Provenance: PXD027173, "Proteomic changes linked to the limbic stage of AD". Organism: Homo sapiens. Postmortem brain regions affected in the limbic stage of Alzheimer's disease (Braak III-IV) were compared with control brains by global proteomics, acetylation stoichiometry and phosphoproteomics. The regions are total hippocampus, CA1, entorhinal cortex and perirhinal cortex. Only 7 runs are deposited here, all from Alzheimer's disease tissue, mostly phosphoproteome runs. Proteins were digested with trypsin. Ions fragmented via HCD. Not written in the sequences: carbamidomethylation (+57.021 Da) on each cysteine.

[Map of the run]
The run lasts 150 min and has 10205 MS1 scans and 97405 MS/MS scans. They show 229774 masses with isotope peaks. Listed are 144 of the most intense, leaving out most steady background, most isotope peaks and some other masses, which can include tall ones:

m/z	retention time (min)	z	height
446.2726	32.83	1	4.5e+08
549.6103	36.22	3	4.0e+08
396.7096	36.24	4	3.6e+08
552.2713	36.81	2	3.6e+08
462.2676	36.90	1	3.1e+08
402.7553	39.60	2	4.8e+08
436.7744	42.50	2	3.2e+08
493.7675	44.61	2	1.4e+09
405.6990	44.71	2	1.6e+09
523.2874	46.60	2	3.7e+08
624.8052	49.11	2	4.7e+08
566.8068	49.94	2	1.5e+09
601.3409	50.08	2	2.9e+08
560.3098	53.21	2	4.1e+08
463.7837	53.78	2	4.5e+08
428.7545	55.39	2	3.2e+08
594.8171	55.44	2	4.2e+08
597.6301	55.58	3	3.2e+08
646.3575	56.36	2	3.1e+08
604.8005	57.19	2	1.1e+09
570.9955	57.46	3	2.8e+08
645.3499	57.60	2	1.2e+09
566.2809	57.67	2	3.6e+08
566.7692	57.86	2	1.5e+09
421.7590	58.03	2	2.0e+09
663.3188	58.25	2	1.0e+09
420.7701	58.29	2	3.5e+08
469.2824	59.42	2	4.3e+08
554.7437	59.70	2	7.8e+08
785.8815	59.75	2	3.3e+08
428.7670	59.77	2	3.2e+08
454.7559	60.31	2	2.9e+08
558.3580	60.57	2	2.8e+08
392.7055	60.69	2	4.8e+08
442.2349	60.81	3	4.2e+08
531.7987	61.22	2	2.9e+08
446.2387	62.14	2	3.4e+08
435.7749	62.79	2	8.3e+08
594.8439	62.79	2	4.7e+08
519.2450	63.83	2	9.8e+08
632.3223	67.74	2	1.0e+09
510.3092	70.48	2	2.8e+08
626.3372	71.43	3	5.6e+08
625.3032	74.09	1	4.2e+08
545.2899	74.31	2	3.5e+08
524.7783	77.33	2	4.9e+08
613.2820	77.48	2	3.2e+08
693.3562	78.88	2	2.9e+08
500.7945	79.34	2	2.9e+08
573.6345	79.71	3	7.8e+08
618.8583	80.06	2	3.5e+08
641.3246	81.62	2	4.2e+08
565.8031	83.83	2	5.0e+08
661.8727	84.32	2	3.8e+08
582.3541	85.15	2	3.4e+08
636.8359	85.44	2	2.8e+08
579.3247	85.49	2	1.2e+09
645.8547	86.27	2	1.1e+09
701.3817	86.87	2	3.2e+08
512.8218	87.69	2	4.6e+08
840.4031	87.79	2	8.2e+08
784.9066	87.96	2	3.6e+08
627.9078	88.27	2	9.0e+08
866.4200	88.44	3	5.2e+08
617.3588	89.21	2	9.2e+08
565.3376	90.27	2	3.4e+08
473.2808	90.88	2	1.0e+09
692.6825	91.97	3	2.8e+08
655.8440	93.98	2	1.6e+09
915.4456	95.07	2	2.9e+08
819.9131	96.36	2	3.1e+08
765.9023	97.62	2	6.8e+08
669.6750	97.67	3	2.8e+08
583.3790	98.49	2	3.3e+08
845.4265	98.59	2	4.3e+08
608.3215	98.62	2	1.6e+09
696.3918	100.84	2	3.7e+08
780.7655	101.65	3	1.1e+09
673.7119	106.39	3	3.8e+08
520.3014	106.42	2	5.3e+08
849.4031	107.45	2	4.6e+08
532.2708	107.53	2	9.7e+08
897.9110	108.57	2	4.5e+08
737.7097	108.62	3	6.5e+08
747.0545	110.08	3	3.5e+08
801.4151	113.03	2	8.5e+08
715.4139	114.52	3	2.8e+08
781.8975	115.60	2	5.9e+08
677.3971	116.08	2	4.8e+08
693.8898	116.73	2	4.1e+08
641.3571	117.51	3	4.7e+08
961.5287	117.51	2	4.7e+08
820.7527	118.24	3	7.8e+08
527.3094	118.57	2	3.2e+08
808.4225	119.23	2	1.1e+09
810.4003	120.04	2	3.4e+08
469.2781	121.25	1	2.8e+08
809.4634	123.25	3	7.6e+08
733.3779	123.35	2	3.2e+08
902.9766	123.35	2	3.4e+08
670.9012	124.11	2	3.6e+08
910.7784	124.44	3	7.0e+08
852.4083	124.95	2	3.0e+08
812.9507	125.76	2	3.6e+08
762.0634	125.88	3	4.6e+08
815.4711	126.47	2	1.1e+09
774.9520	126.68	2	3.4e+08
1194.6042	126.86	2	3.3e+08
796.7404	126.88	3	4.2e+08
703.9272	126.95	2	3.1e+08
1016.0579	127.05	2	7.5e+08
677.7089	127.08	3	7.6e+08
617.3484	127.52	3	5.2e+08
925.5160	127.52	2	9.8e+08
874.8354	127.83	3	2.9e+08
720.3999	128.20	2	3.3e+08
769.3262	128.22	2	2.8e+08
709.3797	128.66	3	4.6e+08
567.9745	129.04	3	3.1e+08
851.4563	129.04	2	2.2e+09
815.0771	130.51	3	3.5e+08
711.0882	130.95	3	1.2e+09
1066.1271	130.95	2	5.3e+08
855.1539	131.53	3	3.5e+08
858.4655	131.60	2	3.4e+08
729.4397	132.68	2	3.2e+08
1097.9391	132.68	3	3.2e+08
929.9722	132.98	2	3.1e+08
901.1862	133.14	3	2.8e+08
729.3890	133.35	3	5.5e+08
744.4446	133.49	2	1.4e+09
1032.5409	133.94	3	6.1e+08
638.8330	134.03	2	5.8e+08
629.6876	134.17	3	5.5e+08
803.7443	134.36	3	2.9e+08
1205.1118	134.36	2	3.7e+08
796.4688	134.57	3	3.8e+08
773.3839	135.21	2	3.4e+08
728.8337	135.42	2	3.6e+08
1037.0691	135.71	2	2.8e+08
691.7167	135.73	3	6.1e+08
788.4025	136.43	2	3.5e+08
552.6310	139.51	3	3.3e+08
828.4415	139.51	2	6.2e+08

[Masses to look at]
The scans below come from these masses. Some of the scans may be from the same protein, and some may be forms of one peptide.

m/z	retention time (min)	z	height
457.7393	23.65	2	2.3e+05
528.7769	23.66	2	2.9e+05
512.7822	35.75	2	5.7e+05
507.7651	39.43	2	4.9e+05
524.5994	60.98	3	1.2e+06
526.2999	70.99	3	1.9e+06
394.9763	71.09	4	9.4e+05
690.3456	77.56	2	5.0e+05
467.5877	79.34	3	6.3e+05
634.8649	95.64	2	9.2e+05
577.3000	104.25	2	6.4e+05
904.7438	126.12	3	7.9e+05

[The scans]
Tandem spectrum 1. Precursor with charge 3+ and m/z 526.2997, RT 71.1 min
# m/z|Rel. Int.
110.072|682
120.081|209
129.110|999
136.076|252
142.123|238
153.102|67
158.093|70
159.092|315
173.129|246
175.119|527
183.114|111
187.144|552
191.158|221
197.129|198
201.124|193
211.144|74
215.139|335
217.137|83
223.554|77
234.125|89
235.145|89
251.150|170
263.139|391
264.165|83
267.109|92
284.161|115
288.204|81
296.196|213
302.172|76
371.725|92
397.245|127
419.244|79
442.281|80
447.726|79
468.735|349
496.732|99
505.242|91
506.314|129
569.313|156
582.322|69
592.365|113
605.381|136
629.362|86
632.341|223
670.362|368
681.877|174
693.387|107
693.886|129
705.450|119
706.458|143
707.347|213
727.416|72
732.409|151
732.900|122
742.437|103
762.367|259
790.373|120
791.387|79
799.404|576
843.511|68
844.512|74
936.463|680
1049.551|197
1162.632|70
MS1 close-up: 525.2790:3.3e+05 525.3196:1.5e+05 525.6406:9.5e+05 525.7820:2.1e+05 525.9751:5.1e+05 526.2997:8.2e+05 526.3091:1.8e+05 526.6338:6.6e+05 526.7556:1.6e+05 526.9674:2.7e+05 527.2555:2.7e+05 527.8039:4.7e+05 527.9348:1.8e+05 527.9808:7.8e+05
Ion assignments:
imm. H 110.072
y1-17 158.093
internal TV-28 173.129
y1 175.119
internal TV-18 183.114
a2 187.144
b2-18 197.129
internal TV 201.124
b2 215.139
internal LH 251.150
internal HE 267.109
internal TVT-18 284.161
y2 288.204
b3-18 296.196
internal TVT 302.172
b4-18 397.245
y8^2 468.735
y5 569.313
y11^2 632.341
y6 670.362
y12^2 681.877
y7 799.404
y8 936.463
y9 1049.551
y10 1162.632
Sequences that fit:
1. ITVTLLHETGSHIR | near certain
Source protein: Kinesin-like protein KIF1A (KIF1A, Q12756)

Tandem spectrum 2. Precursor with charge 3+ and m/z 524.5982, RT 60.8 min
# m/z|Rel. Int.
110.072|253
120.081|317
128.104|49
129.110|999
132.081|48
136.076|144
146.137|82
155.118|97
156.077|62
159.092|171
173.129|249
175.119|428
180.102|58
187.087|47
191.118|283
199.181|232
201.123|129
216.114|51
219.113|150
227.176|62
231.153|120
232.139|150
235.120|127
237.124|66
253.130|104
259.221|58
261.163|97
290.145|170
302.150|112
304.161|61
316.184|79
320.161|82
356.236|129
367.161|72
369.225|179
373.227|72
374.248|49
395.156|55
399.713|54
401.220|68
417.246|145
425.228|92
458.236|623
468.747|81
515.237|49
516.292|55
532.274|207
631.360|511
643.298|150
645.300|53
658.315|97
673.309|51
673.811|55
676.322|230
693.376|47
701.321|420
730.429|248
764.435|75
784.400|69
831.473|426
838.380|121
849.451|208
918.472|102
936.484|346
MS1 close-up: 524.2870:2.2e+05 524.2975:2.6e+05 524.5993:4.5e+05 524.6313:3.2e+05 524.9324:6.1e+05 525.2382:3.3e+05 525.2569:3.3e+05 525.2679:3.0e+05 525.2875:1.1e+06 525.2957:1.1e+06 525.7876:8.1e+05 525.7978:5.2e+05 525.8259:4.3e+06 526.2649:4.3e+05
Ion assignments:
imm. H 110.072
imm. Y 136.076
y1 175.119
a2 199.181
b2 227.176
y2 290.145
y12^2 673.309
y12^2 M+1 673.811
y6 701.321
y7 838.380
Sequences that fit:
1. ILSSGYIHPAQDDR | likely
Source protein: Kinesin-like protein KIF1A (KIF1A, Q12756), if the peptide is right

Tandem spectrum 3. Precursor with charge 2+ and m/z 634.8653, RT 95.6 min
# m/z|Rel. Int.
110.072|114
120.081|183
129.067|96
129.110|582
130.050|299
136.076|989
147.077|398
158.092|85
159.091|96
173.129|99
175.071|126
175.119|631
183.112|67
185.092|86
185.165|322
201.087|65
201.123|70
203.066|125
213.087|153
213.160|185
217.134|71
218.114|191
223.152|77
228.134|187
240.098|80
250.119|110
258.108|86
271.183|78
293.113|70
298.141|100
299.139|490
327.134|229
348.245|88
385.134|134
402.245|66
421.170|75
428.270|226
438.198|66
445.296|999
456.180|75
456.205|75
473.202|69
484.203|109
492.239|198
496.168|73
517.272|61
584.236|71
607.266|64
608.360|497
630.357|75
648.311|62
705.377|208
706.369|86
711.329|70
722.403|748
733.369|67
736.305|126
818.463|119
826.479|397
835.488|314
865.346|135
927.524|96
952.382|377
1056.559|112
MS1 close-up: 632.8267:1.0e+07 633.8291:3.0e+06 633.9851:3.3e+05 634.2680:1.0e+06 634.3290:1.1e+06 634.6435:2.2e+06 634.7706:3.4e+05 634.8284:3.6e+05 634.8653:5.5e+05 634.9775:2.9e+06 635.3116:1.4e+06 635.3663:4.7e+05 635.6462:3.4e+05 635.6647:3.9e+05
Ion assignments:
y1-17 158.092
y1 175.119
a2 185.165
b2 213.160
y3 402.245
y4 517.272
y5 630.357
y7 826.479
y8 927.524
y9 1056.559
Sequences that fit:
1. VLETPVIDNIR | near certain
Source protein: Transmembrane protein 94 (TMEM94, Q12767)
Probable second peptide in the scan: DSLSEEDWMR (2+), giving b2 203.066, y3 492.239, y4 607.266, y5 736.305, y6 865.346, y7 952.382

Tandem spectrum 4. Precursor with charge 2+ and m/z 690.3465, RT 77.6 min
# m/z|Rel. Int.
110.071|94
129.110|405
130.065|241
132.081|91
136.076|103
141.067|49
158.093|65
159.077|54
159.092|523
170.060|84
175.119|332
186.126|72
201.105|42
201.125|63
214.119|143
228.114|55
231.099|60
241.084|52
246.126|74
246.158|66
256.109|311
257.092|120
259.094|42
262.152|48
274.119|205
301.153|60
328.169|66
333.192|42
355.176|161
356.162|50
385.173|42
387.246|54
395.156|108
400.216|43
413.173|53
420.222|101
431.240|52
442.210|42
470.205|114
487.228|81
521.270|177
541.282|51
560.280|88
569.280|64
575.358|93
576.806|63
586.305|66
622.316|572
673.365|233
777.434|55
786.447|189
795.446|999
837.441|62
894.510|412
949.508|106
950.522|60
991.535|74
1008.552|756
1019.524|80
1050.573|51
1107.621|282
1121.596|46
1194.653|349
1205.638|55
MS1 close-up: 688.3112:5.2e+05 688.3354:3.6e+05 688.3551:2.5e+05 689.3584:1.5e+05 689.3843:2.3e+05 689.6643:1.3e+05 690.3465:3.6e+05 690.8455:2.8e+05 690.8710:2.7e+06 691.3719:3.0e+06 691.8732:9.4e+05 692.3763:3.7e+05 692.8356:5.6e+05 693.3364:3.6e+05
Ion assignments:
imm. Y 136.076
y1-17 158.093
y1 175.119
a2 231.099
b2-18 241.084
b2 259.094
b4-18 413.173
y3 431.240
y4 560.280
y5 673.365
y6 786.447
y7 949.508
y8 1050.573
y9 1121.596
Sequences that fit:
1. EEATYLLEQQR | near certain
Source protein: Kinesin-like protein KIF1A (KIF1A, Q12756)

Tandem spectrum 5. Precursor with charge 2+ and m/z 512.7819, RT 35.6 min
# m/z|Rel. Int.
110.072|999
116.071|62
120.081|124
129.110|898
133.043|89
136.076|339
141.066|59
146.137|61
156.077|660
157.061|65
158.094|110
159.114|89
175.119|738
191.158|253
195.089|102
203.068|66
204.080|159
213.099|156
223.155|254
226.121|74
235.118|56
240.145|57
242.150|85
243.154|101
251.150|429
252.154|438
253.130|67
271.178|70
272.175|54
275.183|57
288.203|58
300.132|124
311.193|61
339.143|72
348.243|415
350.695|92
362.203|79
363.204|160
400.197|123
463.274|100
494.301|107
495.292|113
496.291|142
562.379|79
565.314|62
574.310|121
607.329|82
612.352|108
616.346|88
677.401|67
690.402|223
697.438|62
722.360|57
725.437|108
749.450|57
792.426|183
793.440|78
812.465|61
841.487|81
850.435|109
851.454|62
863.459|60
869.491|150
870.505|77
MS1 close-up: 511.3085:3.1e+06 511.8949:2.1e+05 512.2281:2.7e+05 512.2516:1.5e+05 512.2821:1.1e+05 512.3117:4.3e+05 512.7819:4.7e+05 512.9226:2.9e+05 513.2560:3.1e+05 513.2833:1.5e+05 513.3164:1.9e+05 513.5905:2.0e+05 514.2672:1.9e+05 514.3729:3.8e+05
Ion assignments:
imm. H 110.072
y1 156.077
y2-18 195.089
y2 213.099
y3 300.132
b3 400.197
b5 612.352
a6 697.438
b6 725.437
b7 812.465
y8-18 850.435
b8 869.491
Sequences that fit:
1. RQDIVLSGH | near certain
Source protein: Kinesin-like protein KIF1A (KIF1A, Q12756)

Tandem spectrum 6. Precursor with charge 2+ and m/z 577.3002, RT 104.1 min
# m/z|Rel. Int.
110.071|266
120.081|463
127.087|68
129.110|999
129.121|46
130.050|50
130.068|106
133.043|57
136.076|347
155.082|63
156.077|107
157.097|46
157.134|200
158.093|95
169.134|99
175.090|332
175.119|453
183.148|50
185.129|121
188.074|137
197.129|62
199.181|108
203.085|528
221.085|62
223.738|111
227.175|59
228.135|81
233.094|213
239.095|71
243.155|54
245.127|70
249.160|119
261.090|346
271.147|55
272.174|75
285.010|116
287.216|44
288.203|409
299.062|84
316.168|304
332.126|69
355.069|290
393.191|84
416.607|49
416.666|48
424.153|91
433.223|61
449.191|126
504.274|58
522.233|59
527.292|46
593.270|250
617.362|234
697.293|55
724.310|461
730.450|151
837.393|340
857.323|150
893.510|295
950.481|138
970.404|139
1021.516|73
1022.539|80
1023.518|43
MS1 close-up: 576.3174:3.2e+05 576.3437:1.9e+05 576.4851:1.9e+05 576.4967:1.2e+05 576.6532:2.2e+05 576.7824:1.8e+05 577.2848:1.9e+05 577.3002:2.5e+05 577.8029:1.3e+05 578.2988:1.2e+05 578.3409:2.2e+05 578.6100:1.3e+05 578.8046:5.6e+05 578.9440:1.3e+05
Ion assignments:
imm. Y 136.076
y1-17 158.093
y1 175.119
a2 233.094
b2 261.090
y2 288.203
b3 424.153
y4 504.274
y5 617.362
y6 730.450
y7 893.510
Sequences that fit:
1. MEYILTDIR | near certain
Source protein: Gamma-tubulin complex component 3 (TUBGCP3, Q96CW5)
Probable second peptide in the scan: MALLMAEMSR (2+), giving b2 203.085, b3 316.168, y3 393.191, y4 522.233, y5 593.270, y6 724.310, y7 837.393, y8 950.481, y9 1021.516

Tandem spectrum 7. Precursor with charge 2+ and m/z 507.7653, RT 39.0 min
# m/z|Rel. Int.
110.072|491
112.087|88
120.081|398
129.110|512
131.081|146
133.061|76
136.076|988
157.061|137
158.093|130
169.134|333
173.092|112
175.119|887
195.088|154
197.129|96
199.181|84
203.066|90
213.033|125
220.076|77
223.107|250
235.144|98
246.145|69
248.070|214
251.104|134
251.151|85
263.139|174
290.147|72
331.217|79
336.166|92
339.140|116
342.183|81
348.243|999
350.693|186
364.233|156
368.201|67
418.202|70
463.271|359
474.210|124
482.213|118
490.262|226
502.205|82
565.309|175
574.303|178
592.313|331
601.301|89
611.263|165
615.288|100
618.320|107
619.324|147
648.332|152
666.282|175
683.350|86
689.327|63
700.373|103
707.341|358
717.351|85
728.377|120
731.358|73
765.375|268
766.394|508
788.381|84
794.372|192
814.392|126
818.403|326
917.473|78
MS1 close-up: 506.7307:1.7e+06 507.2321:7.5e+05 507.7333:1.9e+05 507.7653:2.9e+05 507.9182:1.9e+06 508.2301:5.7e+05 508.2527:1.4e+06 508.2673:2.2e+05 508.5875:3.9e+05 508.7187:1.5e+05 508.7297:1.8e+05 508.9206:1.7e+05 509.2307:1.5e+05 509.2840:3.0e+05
Ion assignments:
imm. R-17 112.087
y1-17 158.093
a2 169.134
y1 175.119
b2 197.129
y3 418.202
y6 717.351
y7 818.403
y8 917.473
Sequences that fit:
1. PVTALDNER | near certain
Source protein: Transmembrane protein 94 (TMEM94, Q12767)

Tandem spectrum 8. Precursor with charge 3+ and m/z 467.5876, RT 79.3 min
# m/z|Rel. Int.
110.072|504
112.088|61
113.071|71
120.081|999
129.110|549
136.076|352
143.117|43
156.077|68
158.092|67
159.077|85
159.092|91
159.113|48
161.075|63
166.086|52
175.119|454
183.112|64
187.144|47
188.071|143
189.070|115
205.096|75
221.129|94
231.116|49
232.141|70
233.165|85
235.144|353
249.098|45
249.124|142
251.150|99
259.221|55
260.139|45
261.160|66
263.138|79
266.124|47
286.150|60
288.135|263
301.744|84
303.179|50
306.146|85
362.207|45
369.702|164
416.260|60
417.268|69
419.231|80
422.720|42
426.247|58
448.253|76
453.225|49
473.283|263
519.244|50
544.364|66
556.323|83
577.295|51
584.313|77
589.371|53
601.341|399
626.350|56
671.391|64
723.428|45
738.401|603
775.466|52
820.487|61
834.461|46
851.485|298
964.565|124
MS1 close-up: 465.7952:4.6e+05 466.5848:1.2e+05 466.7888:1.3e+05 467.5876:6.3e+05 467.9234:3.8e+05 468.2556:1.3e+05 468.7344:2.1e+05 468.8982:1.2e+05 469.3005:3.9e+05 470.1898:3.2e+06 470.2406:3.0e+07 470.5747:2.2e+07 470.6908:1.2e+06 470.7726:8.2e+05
Ion assignments:
imm. H 110.072
imm. R-17 112.088
imm. F 120.081
y1-17 158.092
internal GT 159.077
a2 161.075
y1 175.119
b2 189.070
internal TF-28 221.129
internal FL-28 233.165
internal TF 249.124
internal LH 251.150
internal FL 261.160
internal HQ 266.124
y2-17 286.150
internal GTF-18 288.135
y2 303.179
internal GTF 306.146
internal TFL 362.207
y6^2 369.702
y3 416.260
internal GTFL 419.231
y7^2 426.247
y4 473.283
y9^2 556.323
y5-17 584.313
y5 601.341
y11-18^2 626.350
y6 738.401
y7-17 834.461
y7 851.485
y8 964.565
Sequences that fit:
1. MGTFLLHQGIQR | near certain
Source protein: Kinesin-like protein KIF1A (KIF1A, Q12756)

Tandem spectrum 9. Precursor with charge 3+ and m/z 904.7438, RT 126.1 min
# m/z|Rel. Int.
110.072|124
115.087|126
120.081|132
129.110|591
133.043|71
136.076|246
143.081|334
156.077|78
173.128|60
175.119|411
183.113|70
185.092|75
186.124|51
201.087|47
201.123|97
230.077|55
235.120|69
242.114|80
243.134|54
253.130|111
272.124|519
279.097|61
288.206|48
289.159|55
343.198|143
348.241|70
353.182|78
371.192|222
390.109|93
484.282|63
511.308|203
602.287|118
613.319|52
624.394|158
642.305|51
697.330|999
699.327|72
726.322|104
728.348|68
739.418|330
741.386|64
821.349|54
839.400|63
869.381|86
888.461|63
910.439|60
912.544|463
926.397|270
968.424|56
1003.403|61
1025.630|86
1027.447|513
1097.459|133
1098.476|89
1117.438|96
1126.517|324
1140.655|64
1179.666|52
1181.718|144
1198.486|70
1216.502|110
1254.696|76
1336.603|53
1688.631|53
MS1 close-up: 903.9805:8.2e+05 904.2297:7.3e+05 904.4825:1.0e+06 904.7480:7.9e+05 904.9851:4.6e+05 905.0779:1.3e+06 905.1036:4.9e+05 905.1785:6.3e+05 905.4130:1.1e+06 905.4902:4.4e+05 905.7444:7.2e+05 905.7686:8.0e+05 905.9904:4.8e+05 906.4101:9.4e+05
Ion assignments:
a2 115.087
imm. F 120.081
imm. C(cam) 133.043
imm. Y 136.076
b2 143.081
internal VT-28 173.128
y1 175.119
internal VT-18 183.113
internal PS 185.092
internal AE 201.087
internal VT 201.123
internal DN 230.077
internal IE 243.134
b3 272.124
internal YD 279.097
a4 343.198
b4-18 353.182
b4 371.192
internal CDN 390.109
internal PSSVIE 613.319
b7 642.305
y5 697.330
y7 869.381
y8 926.397
y9 1027.447
y10 1126.517
Sequences that fit:
1. AAEVPSSVIEDCDNVVTGGDPFYDR | very likely
Source protein: Kinesin-like protein KIF1A (KIF1A, Q12756)

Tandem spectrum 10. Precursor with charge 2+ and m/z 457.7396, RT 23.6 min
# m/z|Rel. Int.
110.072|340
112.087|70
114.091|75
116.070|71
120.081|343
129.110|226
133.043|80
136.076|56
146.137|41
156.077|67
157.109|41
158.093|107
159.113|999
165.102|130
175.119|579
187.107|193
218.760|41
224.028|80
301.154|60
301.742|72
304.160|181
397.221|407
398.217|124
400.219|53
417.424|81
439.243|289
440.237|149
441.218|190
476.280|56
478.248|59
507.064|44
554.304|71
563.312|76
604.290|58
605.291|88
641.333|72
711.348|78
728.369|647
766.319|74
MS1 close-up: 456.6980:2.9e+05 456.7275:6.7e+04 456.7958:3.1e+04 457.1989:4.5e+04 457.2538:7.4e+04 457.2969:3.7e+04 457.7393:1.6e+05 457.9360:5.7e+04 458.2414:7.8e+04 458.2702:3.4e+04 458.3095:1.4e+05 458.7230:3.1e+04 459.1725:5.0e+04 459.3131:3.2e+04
Ion assignments:
imm. H 110.072
imm. R-17 112.087
y1-18 157.109
y1-17 158.093
a2 159.113
y1 175.119
b2 187.107
y2 304.160
y3 441.218
y4 554.304
y5 641.333
y6-17 711.348
y6 728.369
Sequences that fit:
1. SVSSLHER | near certain
Source protein: Kinesin-like protein KIF1A (KIF1A, Q12756)

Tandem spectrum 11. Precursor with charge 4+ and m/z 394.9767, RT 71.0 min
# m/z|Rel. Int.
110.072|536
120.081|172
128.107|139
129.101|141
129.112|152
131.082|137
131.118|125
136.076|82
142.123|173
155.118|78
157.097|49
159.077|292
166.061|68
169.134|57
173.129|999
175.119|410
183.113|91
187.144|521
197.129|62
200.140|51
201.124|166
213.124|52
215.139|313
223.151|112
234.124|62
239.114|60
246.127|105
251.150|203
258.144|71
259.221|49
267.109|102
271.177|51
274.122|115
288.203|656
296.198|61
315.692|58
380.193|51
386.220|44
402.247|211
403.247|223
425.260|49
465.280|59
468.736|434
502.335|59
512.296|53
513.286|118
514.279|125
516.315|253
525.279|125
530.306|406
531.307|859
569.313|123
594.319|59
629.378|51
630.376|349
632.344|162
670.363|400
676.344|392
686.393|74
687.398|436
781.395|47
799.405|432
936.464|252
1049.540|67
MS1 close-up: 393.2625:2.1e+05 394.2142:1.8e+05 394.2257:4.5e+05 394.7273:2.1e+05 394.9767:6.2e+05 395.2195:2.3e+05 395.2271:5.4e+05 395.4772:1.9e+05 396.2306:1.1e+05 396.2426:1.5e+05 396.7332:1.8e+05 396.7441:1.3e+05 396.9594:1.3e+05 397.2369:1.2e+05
Same neutral mass as scan 1, at another charge and at about the same time. Recurring here: scan 1's y2, y5, y6, y7, y8, y8^2, y9 and y11^2.
Ion assignments:
imm. H 110.072
imm. R 129.112
y1 175.119
a2 187.144
b2-18 197.129
b2 215.139
y2-17 271.177
y2 288.203
b3-18 296.198
internal LHE 380.193
y3 425.260
internal TLLH 465.280
y8^2 468.736
y4 512.296
y9^2 525.279
y5 569.313
y11^2 632.344
y6 670.363
y7-18 781.395
y7 799.405
y8 936.464
y9 1049.540
Sequences that fit:
1. ITVTLLHETGSHIR | near certain
Source protein: Kinesin-like protein KIF1A (KIF1A, Q12756)

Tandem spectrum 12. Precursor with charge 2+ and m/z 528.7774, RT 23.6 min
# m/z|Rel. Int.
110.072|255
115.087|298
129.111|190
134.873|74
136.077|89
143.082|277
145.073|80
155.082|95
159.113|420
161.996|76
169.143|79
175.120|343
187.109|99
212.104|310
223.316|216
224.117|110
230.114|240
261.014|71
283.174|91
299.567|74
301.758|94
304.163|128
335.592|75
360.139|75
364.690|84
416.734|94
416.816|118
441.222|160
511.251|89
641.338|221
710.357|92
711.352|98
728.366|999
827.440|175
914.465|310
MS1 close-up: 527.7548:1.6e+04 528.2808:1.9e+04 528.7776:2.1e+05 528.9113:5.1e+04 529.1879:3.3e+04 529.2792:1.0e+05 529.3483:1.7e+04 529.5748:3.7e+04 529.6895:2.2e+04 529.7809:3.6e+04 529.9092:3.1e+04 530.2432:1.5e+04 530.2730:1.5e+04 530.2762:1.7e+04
Against scan 10, this peptide measures about 142.08 Da heavier. The two peak together, so the shorter may have broken off the longer in the ion source. The peaks in common include that scan's y1, y2, y3, y5 and y6.
Ion assignments:
imm. H 110.072
a2 115.087
b2 143.082
internal SV-28 159.113
y1 175.120
internal SV 187.109
b3-18 212.104
b3 230.114
y2 304.163
y6^2 364.690
y3 441.222
y5 641.338
y6-18 710.357
y6 728.366
y7 827.440
y8 914.465
Sequences that fit:
1. AASVSSLHER | near certain
Source protein: Kinesin-like protein KIF1A (KIF1A, Q12756)

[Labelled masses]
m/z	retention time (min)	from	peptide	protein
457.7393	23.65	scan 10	SVSSLHER	KIF1A
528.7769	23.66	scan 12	AASVSSLHER	KIF1A
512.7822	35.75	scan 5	RQDIVLSGH	KIF1A
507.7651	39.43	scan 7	PVTALDNER	TMEM94
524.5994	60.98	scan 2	ILSSGYIHPAQDDR (uncertain)	KIF1A, if the peptide is right
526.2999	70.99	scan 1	ITVTLLHETGSHIR	KIF1A
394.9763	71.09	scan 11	ITVTLLHETGSHIR	KIF1A
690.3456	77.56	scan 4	EEATYLLEQQR	KIF1A
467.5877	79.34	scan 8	MGTFLLHQGIQR	KIF1A
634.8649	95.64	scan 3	VLETPVIDNIR	TMEM94
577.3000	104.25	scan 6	MEYILTDIR	TUBGCP3
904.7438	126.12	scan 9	AAEVPSSVIEDCDNVVTGGDPFYDR	KIF1A

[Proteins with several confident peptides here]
- Scans 1, 4, 5, 8, 9, 10, 11 and 12: 7 peptides of Kinesin-like protein KIF1A (KIF1A, Q12756). These scans cover residues 414-423, 526-534, 654-664, 819-843, 1164-1175 and 1177-1190 of its 1690 residues. Scan 2 may belong here too.
- Scans 3 and 7: 2 peptides of Transmembrane protein 94 (TMEM94, Q12767). These scans cover residues 245-255 and 265-273 of its 1356 residues.